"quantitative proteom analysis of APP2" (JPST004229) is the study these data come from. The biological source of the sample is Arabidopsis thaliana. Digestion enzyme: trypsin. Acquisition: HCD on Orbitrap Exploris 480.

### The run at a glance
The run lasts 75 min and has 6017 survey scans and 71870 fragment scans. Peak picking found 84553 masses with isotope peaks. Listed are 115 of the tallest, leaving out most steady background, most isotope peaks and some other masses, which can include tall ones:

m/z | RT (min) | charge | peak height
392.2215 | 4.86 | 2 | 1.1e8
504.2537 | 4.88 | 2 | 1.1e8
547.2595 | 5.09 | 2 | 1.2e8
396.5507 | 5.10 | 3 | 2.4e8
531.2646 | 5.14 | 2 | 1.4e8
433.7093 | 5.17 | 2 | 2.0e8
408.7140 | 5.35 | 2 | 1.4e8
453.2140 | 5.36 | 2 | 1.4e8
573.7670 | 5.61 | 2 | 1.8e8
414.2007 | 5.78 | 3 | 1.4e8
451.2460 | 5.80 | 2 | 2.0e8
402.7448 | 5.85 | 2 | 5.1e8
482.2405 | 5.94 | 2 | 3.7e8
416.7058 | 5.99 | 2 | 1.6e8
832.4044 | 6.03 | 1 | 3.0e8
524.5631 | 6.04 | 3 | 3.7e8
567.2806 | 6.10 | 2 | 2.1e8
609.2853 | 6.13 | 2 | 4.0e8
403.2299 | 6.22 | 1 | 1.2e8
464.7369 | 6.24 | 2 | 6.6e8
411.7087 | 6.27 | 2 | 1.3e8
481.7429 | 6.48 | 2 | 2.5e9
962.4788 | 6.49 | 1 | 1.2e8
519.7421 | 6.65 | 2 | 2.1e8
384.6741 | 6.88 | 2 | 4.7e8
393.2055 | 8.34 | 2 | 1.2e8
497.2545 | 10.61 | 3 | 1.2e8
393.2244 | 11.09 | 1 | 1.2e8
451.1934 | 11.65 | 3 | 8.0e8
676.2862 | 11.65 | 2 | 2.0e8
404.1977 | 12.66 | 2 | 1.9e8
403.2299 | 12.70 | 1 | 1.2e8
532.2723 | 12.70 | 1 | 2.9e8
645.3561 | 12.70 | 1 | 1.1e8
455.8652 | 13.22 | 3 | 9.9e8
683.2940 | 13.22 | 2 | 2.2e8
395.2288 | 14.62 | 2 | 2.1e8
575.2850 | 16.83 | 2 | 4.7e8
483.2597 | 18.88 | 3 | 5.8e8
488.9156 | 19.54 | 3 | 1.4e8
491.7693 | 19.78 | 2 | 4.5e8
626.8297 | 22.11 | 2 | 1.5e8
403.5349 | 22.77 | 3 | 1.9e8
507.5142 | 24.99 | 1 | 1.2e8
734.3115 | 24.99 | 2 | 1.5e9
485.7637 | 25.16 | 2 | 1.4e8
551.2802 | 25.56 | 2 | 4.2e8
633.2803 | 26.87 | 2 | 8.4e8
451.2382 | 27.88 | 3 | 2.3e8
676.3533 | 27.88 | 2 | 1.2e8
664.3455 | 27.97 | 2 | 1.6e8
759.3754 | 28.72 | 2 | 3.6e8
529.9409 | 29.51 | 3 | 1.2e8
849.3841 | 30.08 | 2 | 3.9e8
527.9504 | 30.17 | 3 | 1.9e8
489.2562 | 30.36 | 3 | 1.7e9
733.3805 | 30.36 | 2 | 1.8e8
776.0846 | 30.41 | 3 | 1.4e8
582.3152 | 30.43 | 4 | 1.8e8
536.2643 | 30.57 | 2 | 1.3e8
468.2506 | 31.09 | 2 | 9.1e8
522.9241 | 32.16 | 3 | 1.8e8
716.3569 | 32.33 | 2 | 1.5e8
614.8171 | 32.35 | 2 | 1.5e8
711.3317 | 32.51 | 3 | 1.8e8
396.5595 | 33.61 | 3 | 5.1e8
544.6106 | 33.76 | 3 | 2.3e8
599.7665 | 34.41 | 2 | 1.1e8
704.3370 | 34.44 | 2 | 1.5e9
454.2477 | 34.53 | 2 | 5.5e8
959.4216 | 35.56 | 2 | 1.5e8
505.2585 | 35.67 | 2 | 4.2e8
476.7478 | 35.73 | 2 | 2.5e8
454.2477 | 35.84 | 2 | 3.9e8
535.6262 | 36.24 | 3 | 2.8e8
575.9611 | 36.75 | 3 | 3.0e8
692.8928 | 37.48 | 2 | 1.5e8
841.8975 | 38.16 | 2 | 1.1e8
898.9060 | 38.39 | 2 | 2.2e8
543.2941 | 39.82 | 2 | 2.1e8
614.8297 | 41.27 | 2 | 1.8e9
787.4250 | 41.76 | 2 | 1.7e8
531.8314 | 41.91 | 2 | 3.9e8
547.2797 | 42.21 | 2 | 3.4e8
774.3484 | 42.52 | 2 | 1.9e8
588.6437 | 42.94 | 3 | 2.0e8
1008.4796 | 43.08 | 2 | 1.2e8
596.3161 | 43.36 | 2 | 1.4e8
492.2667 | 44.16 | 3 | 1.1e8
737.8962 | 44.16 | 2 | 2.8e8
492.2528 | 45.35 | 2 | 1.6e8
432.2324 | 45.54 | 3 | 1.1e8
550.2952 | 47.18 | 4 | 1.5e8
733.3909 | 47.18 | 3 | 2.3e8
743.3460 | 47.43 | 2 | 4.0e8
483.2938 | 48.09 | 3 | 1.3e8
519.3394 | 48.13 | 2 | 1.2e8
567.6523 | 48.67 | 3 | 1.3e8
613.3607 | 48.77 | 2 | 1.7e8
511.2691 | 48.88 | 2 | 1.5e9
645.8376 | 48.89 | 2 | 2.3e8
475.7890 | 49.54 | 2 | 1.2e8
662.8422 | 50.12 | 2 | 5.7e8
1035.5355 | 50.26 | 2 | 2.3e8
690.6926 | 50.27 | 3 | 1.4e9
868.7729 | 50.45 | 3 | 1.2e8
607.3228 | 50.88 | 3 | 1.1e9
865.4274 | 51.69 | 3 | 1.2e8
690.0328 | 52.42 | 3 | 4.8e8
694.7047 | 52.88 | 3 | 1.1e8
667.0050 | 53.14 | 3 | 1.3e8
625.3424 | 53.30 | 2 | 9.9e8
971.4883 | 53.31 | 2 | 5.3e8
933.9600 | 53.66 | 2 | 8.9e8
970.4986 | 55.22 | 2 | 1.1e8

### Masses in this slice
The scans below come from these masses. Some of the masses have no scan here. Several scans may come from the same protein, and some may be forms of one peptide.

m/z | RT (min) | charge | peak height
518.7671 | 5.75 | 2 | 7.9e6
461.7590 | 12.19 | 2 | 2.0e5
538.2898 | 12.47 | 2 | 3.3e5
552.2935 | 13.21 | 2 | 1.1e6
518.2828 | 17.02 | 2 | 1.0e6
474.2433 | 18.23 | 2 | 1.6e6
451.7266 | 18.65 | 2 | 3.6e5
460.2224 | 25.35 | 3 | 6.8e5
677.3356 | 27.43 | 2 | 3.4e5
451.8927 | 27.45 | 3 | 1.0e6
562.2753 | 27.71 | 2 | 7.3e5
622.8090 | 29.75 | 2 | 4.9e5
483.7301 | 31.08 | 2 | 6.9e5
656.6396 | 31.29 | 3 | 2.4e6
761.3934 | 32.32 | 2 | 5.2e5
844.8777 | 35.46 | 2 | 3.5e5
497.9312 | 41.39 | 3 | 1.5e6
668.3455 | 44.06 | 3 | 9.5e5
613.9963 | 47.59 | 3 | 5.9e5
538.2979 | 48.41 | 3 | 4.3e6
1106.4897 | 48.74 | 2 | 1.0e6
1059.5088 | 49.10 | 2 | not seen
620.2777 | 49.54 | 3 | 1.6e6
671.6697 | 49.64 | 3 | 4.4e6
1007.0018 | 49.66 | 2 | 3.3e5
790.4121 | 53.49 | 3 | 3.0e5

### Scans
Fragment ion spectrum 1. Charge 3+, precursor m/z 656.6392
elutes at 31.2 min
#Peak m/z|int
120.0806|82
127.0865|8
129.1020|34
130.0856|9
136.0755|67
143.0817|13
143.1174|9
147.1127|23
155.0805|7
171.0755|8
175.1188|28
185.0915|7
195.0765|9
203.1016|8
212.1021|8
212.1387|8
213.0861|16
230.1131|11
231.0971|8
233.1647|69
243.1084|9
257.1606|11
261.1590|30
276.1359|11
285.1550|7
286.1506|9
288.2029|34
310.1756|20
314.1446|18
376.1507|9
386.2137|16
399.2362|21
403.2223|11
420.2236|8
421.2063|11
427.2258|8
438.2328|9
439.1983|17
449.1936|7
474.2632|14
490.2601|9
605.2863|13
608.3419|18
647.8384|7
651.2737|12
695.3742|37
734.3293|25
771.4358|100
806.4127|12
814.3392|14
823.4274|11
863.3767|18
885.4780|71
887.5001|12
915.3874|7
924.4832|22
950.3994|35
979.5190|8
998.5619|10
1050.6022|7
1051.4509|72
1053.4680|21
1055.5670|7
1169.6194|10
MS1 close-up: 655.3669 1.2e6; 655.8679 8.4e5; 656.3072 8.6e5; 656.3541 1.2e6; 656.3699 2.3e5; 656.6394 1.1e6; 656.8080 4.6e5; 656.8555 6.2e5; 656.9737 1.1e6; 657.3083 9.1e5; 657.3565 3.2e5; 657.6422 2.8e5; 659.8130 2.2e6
Interpreted peaks:
147.1127  y1
310.1756  y2
438.2328  y3
608.3419  y5
695.3742  y6
823.4274  y7
924.4832  y8
276.1359  b2
439.1983  b3
651.2737  b5
814.3392  b6
915.3874  b7
129.1020  y1-H2O
130.0856  y1-NH3
420.2236  y3-H2O
421.2063  y3-NH3
806.4127  y7-NH3
212.1387  b2-CH4SO
449.1936  b7-H2O 2+
376.1507  internal YPD
136.0755  imm(Y)
Suggested sequence: M[+15.9949]KYPDYTETQSGLQYK (99%)
Probably co-isolated: AAGGGINPTVAVER (2+), giving b2 143.0817, y1 175.1188, b5 314.1446, b6 427.2258, y4 474.2632, y7 771.4358, y8 885.4780, y9 998.5619, y12 1169.6194

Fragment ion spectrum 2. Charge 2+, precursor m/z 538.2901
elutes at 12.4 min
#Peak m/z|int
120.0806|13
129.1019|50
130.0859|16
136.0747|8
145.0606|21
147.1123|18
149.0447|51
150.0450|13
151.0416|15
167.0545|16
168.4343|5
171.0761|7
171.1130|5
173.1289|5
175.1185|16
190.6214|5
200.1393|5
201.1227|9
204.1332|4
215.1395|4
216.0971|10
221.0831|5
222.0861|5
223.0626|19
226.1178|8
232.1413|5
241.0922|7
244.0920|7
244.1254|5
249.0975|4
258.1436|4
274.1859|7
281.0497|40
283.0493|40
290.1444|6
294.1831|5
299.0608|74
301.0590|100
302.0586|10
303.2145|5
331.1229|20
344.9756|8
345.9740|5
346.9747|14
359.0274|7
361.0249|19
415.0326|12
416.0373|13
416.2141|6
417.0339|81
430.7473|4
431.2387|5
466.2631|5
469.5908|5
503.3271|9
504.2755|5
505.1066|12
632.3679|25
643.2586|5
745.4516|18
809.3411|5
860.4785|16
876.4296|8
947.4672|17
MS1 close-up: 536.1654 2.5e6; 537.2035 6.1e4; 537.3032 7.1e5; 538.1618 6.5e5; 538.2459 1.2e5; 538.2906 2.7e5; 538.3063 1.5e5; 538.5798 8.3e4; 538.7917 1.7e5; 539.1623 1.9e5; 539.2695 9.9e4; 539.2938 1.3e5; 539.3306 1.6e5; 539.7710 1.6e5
Interpreted peaks:
147.1123  y1
303.2145  y2
503.3271  y4
632.3679  y5
745.4516  y6
860.4785  y7
430.7473  y7 2+
466.2631  y8 2+
145.0606  b2
216.0971  b3
331.1229  b4
129.1019  y1-H2O
130.0859  y1-NH3
Suggested sequence: SGADIETVRK (99%)

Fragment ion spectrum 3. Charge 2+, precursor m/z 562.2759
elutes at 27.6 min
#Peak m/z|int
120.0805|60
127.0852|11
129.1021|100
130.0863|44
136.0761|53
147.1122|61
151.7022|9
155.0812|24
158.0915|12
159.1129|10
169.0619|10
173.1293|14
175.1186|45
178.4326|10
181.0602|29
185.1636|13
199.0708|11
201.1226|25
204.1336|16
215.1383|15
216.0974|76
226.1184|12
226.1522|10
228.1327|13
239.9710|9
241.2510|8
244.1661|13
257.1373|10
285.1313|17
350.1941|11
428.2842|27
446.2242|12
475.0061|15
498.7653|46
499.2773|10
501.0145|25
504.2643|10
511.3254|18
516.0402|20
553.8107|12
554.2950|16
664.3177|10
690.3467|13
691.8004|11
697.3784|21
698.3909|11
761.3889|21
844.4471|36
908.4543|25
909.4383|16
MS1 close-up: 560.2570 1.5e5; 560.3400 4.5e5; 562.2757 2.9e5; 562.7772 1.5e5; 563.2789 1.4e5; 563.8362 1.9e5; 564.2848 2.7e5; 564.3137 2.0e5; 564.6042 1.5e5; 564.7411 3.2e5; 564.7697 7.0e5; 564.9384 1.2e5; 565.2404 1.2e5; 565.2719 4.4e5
Interpreted peaks:
147.1122  y1
428.2842  y4
690.3467  y6
761.3889  y7
908.4543  y8
216.0974  b2
129.1021  y1-H2O
130.0863  y1-NH3
511.3254  y5-CH4SO
199.0708  b2-NH3
120.0805  imm(F)
Suggested sequence: SQFADM[+15.9949]PALK (99%)

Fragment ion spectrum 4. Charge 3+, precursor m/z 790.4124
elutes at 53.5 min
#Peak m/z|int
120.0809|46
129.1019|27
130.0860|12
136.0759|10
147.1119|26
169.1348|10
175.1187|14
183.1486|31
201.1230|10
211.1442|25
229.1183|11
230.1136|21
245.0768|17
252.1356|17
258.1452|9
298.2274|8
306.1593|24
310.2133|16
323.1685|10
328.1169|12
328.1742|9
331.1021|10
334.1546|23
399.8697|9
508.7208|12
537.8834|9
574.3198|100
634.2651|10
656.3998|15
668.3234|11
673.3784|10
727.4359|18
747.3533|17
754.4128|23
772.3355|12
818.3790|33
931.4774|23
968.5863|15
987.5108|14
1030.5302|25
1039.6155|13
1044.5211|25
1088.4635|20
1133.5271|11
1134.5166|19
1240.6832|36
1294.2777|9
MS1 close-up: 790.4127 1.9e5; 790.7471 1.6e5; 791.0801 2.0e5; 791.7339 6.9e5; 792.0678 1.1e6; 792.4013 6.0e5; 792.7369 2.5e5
Interpreted peaks:
147.1119  y1
574.3198  y5
673.3784  y6
987.5108  y9
1044.5211  y10
230.1136  b2
754.4128  b7
129.1019  y1-H2O
130.0860  y1-NH3
Suggested sequence: TQSPIQVIDETLGGEQVPQTTK (90%)

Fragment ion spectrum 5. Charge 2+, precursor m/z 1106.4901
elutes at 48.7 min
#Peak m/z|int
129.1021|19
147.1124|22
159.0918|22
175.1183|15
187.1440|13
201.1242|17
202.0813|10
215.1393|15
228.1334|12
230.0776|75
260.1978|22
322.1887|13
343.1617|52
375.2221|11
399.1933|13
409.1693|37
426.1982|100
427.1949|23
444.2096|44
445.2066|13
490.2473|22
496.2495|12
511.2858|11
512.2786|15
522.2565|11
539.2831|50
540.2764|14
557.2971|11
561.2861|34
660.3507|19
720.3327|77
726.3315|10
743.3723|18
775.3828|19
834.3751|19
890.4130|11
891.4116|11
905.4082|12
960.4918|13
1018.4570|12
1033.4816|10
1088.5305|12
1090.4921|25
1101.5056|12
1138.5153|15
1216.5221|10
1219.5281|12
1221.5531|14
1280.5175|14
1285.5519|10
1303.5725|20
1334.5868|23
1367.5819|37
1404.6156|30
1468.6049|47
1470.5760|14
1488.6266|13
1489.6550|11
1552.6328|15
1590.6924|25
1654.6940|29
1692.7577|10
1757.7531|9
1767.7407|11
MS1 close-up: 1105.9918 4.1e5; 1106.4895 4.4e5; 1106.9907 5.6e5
Interpreted peaks:
175.1183  y1
322.1887  y2
720.3327  y6
834.3751  y7
905.4082  y8
1033.4816  y9
1090.4921  y10
1219.5281  y11
1552.6328  y14
343.1617  b3
496.2495  b5-NH3
201.1242  a2
Suggested sequence: DLNLGFAM[+15.9949]DEGQANPGDEFR (90%)
Probably co-isolated: DNLTLWTSDM[+15.9949]QDDVADDIK (2+), giving y1 147.1124, b2 230.0776, y2 260.1978, y3 375.2221, b4 444.2096, b5 557.2971, y5 561.2861, b6 743.3723, y7 775.3828, y8 890.4130, y13 1468.6049, y14 1654.6940

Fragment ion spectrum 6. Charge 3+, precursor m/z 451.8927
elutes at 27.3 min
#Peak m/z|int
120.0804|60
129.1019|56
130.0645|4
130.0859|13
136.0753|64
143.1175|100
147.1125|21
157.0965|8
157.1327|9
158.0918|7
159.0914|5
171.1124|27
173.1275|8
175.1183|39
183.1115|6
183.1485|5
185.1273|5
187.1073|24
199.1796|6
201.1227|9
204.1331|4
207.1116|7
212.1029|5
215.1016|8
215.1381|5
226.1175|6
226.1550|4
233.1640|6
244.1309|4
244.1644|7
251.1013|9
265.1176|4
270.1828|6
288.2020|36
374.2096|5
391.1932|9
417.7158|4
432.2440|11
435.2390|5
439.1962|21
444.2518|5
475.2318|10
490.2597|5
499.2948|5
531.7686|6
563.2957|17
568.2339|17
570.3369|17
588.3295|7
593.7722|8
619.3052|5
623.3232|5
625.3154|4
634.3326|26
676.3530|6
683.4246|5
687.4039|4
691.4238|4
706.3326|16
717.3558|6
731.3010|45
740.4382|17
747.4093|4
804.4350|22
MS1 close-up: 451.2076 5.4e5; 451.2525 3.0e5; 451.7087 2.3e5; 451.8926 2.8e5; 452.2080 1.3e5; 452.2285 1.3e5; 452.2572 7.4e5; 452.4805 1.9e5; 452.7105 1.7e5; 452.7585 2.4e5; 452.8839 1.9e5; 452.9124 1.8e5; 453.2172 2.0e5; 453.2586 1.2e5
Interpreted peaks:
175.1183  y1
391.1932  y3
490.2597  y4
619.3052  y5
706.3326  y6
417.7158  y7 2+
475.2318  y8 2+
531.7686  y9 2+
158.0918  y1-NH3
717.3558  b7-H2O
120.0804  imm(F)
Suggested sequence: GSFLDKSEVTDR (99%)
Probably co-isolated: VGLAQM[+15.9949]LR (2+), giving b2 157.0965, y2 288.2020, y3 435.2390, y4 563.2957, y5 634.3326, y7 804.4350

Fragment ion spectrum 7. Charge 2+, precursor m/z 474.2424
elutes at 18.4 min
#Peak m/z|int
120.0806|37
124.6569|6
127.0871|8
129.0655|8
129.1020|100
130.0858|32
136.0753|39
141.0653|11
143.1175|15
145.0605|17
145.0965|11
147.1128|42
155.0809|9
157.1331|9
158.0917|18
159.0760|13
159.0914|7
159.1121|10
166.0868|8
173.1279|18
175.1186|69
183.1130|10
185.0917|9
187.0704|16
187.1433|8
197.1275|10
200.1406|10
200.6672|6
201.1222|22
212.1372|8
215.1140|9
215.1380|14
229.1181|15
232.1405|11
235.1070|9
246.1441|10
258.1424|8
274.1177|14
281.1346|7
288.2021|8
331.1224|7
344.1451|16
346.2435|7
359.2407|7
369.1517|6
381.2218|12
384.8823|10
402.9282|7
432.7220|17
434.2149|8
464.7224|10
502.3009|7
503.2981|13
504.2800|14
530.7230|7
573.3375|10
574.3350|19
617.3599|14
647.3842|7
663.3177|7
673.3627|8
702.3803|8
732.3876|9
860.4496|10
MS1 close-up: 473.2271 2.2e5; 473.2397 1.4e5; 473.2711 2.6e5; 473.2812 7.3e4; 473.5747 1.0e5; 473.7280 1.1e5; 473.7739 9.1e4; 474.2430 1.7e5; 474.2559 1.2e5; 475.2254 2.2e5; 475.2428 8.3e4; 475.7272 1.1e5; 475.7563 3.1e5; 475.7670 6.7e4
Against scan 2, this peptide measures about 128.10 Da lighter. The peaks in common include that scan's b2 and b4. Moved by the same mass: scan 2's y2 to 175.1186 (y1 here), y5 to 504.2800 (y4 here), y6 to 617.3599 (y5 here), y7 to 732.3876 (y6 here).
Interpreted peaks:
175.1186  y1
504.2800  y4
617.3599  y5
732.3876  y6
860.4496  y8
145.0605  b2
331.1224  b4
158.0917  y1-NH3
Suggested sequence: SGADIETVR (99%)

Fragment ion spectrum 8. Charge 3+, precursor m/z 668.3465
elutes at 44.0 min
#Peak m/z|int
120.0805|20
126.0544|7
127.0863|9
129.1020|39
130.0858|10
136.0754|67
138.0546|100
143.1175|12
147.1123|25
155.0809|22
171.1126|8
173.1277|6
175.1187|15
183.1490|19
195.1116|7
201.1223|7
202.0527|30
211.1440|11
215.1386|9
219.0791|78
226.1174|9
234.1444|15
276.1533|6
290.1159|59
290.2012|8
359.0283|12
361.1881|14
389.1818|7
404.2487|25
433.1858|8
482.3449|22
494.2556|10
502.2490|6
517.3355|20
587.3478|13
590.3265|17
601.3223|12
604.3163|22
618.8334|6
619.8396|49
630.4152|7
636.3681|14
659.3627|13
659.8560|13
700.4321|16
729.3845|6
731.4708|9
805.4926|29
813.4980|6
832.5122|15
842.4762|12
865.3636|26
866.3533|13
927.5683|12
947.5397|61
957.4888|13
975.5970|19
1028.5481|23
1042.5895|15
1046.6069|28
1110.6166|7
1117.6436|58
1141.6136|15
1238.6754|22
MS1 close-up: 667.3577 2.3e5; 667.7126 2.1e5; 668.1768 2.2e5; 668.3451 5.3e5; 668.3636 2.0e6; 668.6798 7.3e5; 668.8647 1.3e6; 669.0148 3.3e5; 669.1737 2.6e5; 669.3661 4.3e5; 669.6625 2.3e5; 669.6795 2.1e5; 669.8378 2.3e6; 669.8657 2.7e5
Interpreted peaks:
147.1123  y1
865.3636  y7
433.1858  y7 2+
482.3449  b4
290.2012  b5 2+
805.4926  b7
975.5970  b9
129.1020  y1-H2O
130.0858  y1-NH3
127.0863  b2-NH3 2+
136.0754  imm(Y)
Suggested sequence: RIIVPPELGYPDNDYNK (90%)
Probably co-isolated: AM[+15.9949]AVDTTILGLSK (2+), giving b2 219.0791, y2 234.1444, b3 290.1159, b4 389.1818, y4 404.2487, y5 517.3355, y6 630.4152, y8 832.5122, y9 947.5397, y10 1046.6069, y11 1117.6436

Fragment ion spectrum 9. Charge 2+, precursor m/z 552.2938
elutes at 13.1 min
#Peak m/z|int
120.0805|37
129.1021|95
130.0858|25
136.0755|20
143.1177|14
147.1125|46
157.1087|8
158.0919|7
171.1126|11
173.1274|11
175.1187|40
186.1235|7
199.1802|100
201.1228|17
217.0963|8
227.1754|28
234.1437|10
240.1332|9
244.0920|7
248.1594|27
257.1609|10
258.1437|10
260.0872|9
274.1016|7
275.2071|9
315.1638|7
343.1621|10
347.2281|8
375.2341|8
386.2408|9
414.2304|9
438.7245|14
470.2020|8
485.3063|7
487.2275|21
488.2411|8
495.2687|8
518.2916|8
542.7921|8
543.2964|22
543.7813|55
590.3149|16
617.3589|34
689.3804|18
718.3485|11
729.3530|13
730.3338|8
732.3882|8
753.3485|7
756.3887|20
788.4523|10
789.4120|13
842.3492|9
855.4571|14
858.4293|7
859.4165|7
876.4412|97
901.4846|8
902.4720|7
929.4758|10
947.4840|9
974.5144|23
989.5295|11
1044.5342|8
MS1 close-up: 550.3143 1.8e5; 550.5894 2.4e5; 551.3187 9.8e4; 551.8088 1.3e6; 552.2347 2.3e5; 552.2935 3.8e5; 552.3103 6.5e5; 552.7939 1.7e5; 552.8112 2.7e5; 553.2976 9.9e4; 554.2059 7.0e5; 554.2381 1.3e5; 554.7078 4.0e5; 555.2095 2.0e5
Against scan 7, this peptide measures about 156.10 Da heavier. The peaks in common include that scan's y1, y5 and y6. Moved by the same mass: that scan's b4 to 487.2275 (b5 here).
Interpreted peaks:
175.1187  y1
375.2341  y3
617.3589  y5
732.3882  y6
947.4840  y9
487.2275  b5
729.3530  b7
929.4758  b9
157.1087  y1-H2O
158.0919  y1-NH3
257.1609  y2-NH3
470.2020  b5-NH3
543.2964  p-H2O 2+
543.7813  p-NH3 2+
244.0920  internal GAD
Suggested sequence: RSGADIETVR (99%)
Probably co-isolated: KGEVVGADVTK (2+), giving y1 147.1125, b2 186.1235, y2 248.1594, b3 315.1638, y3 347.2281, y6 590.3149, y7 689.3804, b8 756.3887, y8 788.4523, b9 855.4571, y10 974.5144

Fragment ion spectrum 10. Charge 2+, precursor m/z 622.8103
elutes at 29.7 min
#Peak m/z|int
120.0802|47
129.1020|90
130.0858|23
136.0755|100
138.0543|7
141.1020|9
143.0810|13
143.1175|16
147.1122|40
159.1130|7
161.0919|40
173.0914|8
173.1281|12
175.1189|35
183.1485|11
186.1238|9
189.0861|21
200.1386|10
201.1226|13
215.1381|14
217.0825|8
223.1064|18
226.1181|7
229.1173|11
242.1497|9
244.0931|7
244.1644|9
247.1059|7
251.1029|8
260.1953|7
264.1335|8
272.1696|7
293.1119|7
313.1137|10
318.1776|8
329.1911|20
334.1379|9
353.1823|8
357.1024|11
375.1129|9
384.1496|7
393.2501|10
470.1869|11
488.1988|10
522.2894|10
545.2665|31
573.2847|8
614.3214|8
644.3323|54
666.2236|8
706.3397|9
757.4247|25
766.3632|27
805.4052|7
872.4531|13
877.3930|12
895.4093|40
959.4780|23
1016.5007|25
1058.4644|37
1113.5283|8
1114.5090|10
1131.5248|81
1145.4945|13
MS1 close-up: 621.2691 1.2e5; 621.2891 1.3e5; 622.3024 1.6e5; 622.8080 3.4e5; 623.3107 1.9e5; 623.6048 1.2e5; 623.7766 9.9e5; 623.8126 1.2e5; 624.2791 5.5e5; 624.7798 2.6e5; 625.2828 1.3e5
Interpreted peaks:
175.1189  y1
272.1696  y2
329.1911  y3
545.2665  y5
644.3323  y6
757.4247  y7
872.4531  y8
959.4780  y9
1016.5007  y10
1131.5248  y11
229.1173  b2
488.1988  b5
1113.5283  y11-H2O
1114.5090  y11-NH3
470.1869  b5-H2O
201.1226  a2
375.1129  internal DGSD
Suggested sequence: IDGSDIVSEGPR (99%)
Probably co-isolated: TSYEDEEFVK (2+), giving y1 147.1122, b2 189.0861, y3 393.2501, y4 522.2894, y6 766.3632, y8 1058.4644, y9 1145.4945

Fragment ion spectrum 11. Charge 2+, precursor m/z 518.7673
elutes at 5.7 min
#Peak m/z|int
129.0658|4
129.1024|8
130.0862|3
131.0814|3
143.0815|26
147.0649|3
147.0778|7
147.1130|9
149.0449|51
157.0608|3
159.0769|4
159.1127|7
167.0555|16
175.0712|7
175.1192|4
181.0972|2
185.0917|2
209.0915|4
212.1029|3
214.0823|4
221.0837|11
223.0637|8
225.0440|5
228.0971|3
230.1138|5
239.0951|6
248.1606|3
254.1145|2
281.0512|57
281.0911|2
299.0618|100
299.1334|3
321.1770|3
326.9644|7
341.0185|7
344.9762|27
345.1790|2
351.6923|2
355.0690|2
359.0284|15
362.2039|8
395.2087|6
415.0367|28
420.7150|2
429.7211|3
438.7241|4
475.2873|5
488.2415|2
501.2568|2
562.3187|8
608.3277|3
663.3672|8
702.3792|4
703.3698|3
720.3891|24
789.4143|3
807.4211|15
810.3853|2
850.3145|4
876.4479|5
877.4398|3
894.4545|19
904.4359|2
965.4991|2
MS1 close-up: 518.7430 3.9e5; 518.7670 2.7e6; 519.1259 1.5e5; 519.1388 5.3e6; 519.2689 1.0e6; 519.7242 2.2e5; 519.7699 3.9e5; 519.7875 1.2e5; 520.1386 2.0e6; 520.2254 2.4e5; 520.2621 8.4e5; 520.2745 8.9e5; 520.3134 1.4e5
Interpreted peaks:
147.1130  y1
248.1606  y2
362.2039  y3
475.2873  y4
562.3187  y5
663.3672  y6
720.3891  y7
807.4211  y8
894.4545  y9
965.4991  y10
143.0815  b2
230.1138  b3
129.1024  y1-H2O
130.0862  y1-NH3
345.1790  y3-NH3
702.3792  y7-H2O
351.6923  y7-H2O 2+
789.4143  y8-H2O
395.2087  y8-H2O 2+
876.4479  y9-H2O
438.7241  y9-H2O 2+
212.1029  b3-H2O
299.1334  b4-H2O
Suggested sequence: AASSGTSLNTK (99%)

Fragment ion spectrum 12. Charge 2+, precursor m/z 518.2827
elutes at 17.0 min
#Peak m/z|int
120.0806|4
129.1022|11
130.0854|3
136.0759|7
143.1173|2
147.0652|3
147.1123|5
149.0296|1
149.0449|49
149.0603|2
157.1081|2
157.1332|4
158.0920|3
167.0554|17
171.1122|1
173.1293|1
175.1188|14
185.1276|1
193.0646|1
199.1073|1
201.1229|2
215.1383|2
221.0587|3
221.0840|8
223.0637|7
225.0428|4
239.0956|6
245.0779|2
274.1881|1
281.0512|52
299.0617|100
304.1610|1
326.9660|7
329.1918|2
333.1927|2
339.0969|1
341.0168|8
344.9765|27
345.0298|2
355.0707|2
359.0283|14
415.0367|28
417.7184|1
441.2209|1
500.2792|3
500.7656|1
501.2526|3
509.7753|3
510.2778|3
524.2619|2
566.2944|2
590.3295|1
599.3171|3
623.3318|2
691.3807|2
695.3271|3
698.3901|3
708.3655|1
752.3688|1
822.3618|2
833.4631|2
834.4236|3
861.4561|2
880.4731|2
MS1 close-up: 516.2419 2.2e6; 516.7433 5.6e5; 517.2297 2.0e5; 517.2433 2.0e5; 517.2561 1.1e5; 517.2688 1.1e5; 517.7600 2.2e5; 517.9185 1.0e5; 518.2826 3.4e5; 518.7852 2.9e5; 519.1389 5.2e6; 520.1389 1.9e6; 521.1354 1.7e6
Interpreted peaks:
175.1188  y1
566.2944  y4
695.3271  y5
185.1276  b2
599.3171  b5
698.3901  b6
861.4561  b7
157.1081  y1-H2O
158.0920  y1-NH3
834.4236  y6-NH3
157.1332  a2
509.7753  p-NH3 2+
136.0759  imm(Y)
510.2778  p-NH3 2+ M+1
Suggested sequence: ALREEVYR (90%)

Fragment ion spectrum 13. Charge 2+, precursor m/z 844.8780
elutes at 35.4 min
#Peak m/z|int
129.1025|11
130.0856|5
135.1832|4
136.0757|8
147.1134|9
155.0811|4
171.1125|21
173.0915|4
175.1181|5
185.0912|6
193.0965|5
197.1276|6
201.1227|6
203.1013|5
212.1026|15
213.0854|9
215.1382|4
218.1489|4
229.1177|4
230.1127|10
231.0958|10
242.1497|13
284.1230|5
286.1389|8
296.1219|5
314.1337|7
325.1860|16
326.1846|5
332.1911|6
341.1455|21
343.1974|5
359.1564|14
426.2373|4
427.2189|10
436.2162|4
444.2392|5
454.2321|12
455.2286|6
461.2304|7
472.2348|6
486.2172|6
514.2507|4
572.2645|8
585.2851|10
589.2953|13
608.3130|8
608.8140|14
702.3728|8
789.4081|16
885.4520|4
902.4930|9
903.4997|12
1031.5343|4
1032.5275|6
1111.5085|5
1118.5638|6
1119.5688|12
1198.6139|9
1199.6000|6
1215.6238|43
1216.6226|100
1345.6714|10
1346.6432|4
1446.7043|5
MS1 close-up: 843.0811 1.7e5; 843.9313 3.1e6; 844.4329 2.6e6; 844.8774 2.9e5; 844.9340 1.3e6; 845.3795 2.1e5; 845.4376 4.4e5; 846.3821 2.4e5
Interpreted peaks:
147.1134  y1
1111.5085  y10
229.1177  b2
286.1389  b3
129.1025  y1-H2O
130.0856  y1-NH3
201.1227  a2
136.0757  imm(Y)
Suggested sequence: DIGYEGPNGTM[+15.9949]EYVK (90%)
Probably co-isolated: IGATEPSELSIQENAK (2+), giving b2 171.1125, y2 218.1489, b3 242.1497, y3 332.1911, b4 343.1974, y5 589.2953, y7 789.4081, y8 902.4930, y9 1031.5343, y10 1118.5638, y11 1215.6238

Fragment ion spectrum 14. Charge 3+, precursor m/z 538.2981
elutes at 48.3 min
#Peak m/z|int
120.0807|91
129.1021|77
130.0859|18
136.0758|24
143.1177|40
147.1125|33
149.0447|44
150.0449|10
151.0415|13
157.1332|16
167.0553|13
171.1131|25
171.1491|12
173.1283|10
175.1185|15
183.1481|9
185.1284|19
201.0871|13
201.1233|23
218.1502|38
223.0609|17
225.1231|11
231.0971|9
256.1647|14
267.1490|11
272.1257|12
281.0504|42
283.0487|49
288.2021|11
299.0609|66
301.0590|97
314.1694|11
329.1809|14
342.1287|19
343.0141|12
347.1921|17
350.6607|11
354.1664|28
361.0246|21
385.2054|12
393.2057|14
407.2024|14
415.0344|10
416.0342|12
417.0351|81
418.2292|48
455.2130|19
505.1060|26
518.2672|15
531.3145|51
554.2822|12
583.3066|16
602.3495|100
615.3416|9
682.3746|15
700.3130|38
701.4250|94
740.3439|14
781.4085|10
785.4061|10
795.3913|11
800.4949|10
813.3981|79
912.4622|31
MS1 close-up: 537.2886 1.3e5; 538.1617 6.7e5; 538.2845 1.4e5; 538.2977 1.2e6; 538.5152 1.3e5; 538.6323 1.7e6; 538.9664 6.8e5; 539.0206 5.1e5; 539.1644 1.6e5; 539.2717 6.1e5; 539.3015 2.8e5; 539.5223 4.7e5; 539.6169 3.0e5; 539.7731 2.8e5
Interpreted peaks:
147.1125  y1
218.1502  y2
347.1921  y3
418.2292  y4
531.3145  y5
602.3495  y6
701.4250  y7
231.0971  b2
700.3130  b6
350.6607  b6 2+
813.3981  b7
407.2024  b7 2+
912.4622  b8
129.1021  y1-H2O
130.0859  y1-NH3
201.1233  y2-NH3
329.1809  y3-H2O
795.3913  b7-H2O
785.4061  a7
256.1647  internal ALA
272.1257  internal AEA
314.1694  internal LAE
342.1287  internal PED
385.2054  internal ALAE
455.2130  internal PEDL
554.2822  internal PEDLV
Suggested sequence: TEKPEDLVVALAEAK (99%)

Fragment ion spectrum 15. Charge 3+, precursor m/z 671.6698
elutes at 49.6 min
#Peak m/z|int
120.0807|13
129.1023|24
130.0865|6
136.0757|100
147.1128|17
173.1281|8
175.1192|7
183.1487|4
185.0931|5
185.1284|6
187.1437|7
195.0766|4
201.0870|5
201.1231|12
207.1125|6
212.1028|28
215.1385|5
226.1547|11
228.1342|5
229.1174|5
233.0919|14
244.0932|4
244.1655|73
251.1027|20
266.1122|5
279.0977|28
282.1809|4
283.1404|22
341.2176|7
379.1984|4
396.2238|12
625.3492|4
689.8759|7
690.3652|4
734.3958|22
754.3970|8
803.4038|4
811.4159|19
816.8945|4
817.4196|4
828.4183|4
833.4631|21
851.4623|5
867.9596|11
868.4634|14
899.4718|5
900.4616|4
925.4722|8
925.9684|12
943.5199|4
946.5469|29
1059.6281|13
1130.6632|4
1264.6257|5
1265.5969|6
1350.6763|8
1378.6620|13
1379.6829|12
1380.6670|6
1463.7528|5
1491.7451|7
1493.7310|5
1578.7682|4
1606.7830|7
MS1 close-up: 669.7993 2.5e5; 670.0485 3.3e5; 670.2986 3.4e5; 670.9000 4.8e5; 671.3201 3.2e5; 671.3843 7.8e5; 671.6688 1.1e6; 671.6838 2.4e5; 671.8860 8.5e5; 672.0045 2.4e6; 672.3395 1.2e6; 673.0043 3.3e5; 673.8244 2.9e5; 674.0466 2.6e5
Interpreted peaks:
147.1128  y1
244.1655  y2
851.4623  y7
625.3492  y10 2+
689.8759  y11 2+
754.3970  y12 2+
811.4159  y13 2+
867.9596  y14 2+
925.4722  y15 2+
279.0977  b2
129.1023  y1-H2O
130.0865  y1-NH3
226.1547  y2-H2O
833.4631  y7-H2O
251.1027  a2
173.1281  internal SL-CO
201.1231  internal SL
228.1342  internal IN
229.1174  internal DI
244.0932  internal NE
120.0807  imm(F)
136.0757  imm(Y)
868.4634  y14 2+ M+1
925.9684  y15 2+ M+1
Suggested sequence: YDINEEELRPYFSLPK (99%)

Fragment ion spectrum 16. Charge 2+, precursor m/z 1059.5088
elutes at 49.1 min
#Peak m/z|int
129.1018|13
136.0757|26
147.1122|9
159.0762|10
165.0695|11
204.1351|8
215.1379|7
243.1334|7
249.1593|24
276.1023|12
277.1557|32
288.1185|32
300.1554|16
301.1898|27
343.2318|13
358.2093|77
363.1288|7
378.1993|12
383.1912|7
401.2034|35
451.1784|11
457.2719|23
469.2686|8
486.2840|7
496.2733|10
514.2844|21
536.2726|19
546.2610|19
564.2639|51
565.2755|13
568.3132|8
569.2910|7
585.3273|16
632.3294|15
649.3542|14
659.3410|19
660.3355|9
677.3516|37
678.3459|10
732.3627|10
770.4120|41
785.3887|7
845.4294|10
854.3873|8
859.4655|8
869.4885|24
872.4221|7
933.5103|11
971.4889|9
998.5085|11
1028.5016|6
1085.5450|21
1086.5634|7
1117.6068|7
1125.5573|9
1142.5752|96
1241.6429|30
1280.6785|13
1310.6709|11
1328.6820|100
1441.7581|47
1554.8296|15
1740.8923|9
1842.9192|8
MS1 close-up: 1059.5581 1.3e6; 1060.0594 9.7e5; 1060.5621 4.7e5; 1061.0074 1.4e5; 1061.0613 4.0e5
Interpreted peaks:
147.1122  y1
343.2318  y3
933.5103  y9
1117.6068  y11
1280.6785  y12
1842.9192  y18
276.1023  b2
363.1288  b3
129.1018  y1-H2O
859.4655  y8-NH3
632.3294  y12-NH3 2+
136.0757  imm(Y)
Suggested sequence: M[+15.9949]QSSDSSVYAIGDVATFPVK (90%)

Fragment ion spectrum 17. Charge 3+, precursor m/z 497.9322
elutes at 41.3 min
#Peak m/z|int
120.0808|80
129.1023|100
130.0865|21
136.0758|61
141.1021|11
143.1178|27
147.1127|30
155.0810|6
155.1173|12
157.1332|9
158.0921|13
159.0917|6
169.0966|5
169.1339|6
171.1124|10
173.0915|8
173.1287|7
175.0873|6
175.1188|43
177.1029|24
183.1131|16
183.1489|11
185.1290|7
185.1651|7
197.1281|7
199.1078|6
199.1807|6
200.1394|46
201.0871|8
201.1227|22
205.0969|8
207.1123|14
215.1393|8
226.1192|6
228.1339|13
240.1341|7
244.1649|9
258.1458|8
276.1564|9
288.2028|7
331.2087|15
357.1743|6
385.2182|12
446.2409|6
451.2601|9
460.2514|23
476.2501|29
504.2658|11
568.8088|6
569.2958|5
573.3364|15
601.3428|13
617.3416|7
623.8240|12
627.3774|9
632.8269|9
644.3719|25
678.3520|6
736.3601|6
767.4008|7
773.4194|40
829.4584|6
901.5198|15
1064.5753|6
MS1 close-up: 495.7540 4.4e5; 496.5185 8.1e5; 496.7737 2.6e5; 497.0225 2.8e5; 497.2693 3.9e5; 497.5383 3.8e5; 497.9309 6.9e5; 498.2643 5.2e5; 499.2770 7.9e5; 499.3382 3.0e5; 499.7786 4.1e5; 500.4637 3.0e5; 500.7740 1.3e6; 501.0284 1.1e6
Interpreted peaks:
175.1188  y1
331.2087  y3
460.2514  y4
573.3364  y5
644.3719  y6
773.4194  y7
901.5198  y8
451.2601  y8 2+
1064.5753  y9
632.8269  y11 2+
228.1339  b2
357.1743  b3
158.0921  y1-NH3
623.8240  y11-H2O 2+
200.1394  a2
136.0758  imm(Y)
Suggested sequence: NLEAYKEALEGVR (99%)

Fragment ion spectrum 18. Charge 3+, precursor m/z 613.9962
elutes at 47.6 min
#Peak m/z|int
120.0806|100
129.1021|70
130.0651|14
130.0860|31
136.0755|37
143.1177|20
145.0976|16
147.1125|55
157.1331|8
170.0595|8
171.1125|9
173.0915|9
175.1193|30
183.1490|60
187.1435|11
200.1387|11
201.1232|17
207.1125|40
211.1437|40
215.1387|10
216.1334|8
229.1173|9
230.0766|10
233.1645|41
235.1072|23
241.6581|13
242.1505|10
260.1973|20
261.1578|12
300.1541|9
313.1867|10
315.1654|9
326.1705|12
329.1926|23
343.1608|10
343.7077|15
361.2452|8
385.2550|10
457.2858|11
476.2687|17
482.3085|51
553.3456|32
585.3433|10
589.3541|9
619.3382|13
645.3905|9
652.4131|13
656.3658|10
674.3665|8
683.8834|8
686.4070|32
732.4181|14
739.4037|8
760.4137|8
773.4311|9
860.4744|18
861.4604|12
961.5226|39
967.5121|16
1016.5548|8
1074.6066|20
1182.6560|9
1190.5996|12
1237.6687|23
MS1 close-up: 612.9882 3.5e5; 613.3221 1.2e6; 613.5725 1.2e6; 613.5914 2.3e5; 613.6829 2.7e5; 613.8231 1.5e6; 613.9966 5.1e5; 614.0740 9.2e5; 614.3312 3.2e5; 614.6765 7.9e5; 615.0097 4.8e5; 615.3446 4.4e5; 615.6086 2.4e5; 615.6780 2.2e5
Interpreted peaks:
175.1193  y1
329.1926  y3
457.2858  y4
585.3433  y5
732.4181  y6
860.4744  y7
961.5226  y8
1074.6066  y9
1237.6687  y10
619.3382  y10 2+
261.1578  b2
233.1645  a2
230.0766  internal GDG
343.1608  internal GDGL
120.0806  imm(F)
136.0755  imm(Y)
Suggested sequence: IFGDGLYITQFQKPGR (99%)
Probably co-isolated: SFLQAISKDEAVAPPLR (3+), giving b2 235.1072, y3 385.2550, y4 482.3085, y5 553.3456, y6 652.4131, y11 1182.6560, b11 1190.5996

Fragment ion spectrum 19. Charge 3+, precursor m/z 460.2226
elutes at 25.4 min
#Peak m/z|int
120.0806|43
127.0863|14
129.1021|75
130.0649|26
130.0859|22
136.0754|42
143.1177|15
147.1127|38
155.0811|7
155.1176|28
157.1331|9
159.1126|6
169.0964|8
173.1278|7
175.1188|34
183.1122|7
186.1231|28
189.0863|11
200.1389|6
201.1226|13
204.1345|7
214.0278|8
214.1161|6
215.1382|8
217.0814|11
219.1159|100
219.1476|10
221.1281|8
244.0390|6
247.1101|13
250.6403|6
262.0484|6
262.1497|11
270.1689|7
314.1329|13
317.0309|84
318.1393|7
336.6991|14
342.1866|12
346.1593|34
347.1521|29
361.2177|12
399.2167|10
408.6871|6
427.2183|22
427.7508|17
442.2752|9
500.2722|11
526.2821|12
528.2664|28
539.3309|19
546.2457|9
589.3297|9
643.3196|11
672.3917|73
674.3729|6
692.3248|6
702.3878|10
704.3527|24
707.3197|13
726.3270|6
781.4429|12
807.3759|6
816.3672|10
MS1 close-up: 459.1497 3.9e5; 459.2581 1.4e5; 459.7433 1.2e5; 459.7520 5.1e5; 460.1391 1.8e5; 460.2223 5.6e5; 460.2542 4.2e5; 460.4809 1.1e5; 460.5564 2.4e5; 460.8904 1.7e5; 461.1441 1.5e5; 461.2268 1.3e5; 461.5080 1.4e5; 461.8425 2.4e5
Interpreted peaks:
175.1188  y1
262.1497  y2
361.2177  y3
589.3297  y5
704.3527  y6
342.1866  b4
528.2664  b5
442.2752  y4-H2O
546.2457  y9-NH3 2+
726.3270  b7-CH4SO
500.2722  a5
Suggested sequence: RGGAWM[+15.9949]DEVVSR (90%)

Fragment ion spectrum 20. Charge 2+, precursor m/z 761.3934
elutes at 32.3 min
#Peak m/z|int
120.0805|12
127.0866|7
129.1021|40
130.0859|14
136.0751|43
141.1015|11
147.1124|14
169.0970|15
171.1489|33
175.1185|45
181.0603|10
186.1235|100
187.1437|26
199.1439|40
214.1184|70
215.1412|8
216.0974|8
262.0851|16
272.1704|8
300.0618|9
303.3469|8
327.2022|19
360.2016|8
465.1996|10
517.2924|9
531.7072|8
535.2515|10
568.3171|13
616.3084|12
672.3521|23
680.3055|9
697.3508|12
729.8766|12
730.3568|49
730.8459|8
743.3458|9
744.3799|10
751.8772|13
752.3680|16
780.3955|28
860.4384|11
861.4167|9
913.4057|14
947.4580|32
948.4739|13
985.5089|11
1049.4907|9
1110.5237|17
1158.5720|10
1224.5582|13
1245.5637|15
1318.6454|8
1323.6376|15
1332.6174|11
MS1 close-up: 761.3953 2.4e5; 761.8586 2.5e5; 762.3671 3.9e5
Interpreted peaks:
147.1124  y1
672.3521  y6
860.4384  y8
947.4580  y9
1110.5237  y10
1224.5582  y11
1323.6376  y12
199.1439  b2
129.1021  y1-H2O
130.0859  y1-NH3
1158.5720  b11-NH3
171.1489  a2
136.0751  imm(Y)
Suggested sequence: VVVNYSTSPVEAEK (99%)

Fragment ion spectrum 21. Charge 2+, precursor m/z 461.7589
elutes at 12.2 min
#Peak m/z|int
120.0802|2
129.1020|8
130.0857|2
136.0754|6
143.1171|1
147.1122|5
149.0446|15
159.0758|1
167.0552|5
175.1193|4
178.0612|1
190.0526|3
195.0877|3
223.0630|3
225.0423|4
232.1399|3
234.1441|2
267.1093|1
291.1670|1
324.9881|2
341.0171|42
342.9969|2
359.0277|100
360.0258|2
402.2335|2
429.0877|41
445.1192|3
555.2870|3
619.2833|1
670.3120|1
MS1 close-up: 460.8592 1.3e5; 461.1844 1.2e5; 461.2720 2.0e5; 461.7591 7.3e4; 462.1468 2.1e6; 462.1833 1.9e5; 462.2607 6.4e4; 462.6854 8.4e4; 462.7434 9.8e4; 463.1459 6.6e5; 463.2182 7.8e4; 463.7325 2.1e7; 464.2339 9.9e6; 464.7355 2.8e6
Interpreted peaks:
147.1122  y1
234.1441  y2
402.2335  y4
195.0877  b2
129.1020  y1-H2O
130.0857  y1-NH3
Suggested sequence: GHVNLPASK (90%)

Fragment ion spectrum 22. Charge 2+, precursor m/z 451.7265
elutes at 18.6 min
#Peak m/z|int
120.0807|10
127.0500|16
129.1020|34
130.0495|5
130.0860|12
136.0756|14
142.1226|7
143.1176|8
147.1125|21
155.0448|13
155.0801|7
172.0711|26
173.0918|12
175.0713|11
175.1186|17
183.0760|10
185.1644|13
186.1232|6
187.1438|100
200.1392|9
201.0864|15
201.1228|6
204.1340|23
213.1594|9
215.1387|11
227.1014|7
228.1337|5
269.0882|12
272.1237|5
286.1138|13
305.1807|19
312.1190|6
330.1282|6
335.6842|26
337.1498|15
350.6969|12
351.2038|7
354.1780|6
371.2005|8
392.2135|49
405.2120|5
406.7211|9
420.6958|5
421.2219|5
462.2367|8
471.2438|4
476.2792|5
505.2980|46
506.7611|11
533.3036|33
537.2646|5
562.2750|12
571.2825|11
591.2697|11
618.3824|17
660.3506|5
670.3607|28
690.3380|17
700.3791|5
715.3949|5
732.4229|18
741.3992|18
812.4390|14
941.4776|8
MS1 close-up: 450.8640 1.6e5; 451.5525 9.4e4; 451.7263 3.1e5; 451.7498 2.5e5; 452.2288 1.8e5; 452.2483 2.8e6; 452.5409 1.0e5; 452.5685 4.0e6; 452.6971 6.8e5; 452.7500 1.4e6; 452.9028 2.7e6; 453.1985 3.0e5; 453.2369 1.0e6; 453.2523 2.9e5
Interpreted peaks:
147.1125  y1
700.3791  y6
350.6969  y6 2+
129.1020  y1-H2O
130.0860  y1-NH3
175.0713  a2
272.1237  a3
Suggested sequence: DSPEVLDK (85%)
Probably co-isolated: TIEAEAAHGTVTR (3+), giving y1 175.1186, b2 215.1387, y4 476.2792, y5 533.3036, y6 670.3607, y7 741.3992, y8 812.4390, y9 941.4776

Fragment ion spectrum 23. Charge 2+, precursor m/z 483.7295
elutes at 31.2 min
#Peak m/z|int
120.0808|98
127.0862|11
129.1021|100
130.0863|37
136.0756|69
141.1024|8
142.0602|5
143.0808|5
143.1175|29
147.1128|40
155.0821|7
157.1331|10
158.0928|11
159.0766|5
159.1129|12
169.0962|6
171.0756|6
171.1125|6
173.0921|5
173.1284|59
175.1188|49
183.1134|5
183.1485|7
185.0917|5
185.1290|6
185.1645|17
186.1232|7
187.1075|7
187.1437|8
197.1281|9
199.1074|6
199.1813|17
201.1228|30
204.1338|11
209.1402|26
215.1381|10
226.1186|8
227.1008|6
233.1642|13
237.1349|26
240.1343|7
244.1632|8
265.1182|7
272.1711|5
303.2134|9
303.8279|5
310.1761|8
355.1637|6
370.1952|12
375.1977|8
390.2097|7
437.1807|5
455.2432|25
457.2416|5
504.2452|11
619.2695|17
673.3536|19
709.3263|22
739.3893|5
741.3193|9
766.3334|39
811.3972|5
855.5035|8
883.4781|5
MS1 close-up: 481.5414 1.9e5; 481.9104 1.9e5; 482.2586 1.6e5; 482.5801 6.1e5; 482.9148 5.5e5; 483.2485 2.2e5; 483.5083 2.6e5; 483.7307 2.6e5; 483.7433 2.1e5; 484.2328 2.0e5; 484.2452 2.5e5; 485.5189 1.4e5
Interpreted peaks:
175.1188  y1
375.1977  y3
504.2452  y4
619.2695  y5
766.3334  y6
201.1228  b2
158.0928  y1-NH3
183.1134  b2-H2O
173.1284  a2
120.0808  imm(F)
Suggested sequence: SLFDEAER (98%)

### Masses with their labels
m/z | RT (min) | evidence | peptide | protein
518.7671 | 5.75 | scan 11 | AASSGTSLNTK | MBF1A (or a close relative)
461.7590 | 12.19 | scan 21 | GHVNLPASK | QUA3
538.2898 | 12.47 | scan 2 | SGADIETVRK | MBF1A (or a close relative)
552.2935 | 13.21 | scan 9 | RSGADIETVR | MBF1A (or a close relative)
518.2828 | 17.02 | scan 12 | ALREEVYR | OOP (or a close relative)
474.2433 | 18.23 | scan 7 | SGADIETVR | MBF1A (or a close relative)
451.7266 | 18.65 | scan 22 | DSPEVLDK | QUA3
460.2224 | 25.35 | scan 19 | RGGAWM[+15.9949]DEVVSR | OOP
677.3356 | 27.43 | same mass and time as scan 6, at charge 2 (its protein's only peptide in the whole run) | GSFLDKSEVTDR | MTACP2 (rests on one peptide)
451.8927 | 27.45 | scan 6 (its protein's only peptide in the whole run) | GSFLDKSEVTDR | MTACP2 (rests on one peptide)
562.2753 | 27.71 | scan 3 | SQFADM[+15.9949]PALK | FKBP19
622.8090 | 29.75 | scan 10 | IDGSDIVSEGPR | PGRL1A
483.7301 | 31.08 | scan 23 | SLFDEAER | ChlADR2
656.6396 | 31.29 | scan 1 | M[+15.9949]KYPDYTETQSGLQYK | FKBP19
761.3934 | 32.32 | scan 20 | VVVNYSTSPVEAEK | ChlADR2
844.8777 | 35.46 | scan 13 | DIGYEGPNGTM[+15.9949]EYVK | soluble epoxide hydrolase (A0A7G2ERS0)
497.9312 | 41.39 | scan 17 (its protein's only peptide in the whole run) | NLEAYKEALEGVR | LYSA2 (rests on one peptide)
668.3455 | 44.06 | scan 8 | RIIVPPELGYPDNDYNK | FKBP19
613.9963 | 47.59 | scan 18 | IFGDGLYITQFQKPGR | soluble epoxide hydrolase (A0A7G2ERS0)
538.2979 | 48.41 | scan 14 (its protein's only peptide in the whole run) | TEKPEDLVVALAEAK | Maf-like protein (A0A1P8BDL4) (rests on one peptide)
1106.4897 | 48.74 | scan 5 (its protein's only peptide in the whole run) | DLNLGFAM[+15.9949]DEGQANPGDEFR | At1g44820 (Q9LPE9) (rests on one peptide)
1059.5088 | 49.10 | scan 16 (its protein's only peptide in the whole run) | M[+15.9949]QSSDSSVYAIGDVATFPVK | MDAR4 (rests on one peptide)
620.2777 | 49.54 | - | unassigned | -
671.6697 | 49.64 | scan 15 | YDINEEELRPYFSLPK | OOP (or a close relative)
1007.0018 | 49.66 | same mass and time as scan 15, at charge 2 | YDINEEELRPYFSLPK | OOP (or a close relative)
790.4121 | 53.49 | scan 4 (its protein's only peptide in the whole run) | TQSPIQVIDETLGGEQVPQTTK | Embryo defective 2759 (A0A654GDN5) (rests on one peptide)

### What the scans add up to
- Scans 1, 3 and 8: 3 peptides of Peptidyl-prolyl cis-trans isomerase FKBP19, chloroplastic (FKBP19, Q9LYR5). These scans cover residues 89-98, 107-122 and 200-216 of its 256 residues.
- Scans 2, 7, 9 and 11: 4 peptides of Multiprotein-bridging factor 1a (MBF1A, Q9SJI8). These scans cover residues 37-47 and 55-65 of its 142 residues. Each could also come from a close relative.
- Scans 12, 15 and 19: 3 peptides of Organellar oligopeptidase A, chloroplastic/mitochondrial (OOP, Q94AM1). These scans cover residues 331-338, 443-458 and 517-528 of its 791 residues. 2 of the peptides could also come from a close relative.
- Scans 13 and 18: 2 peptides of soluble epoxide hydrolase (AT9943_LOCUS13297, A0A7G2ERS0). These scans cover residues 146-161 and 263-277 of its 323 residues.
- Scans 20 and 23: 2 peptides of NADPH-dependent aldehyde reductase 2, chloroplastic (ChlADR2, Q9SQR2). These scans cover residues 43-56 and 93-100 of its 272 residues.
- Scans 21 and 22: 2 peptides of Probable pectin methyltransferase QUA3 (QUA3, Q93W95). These scans cover residues 2-10 and 551-558 of its 600 residues.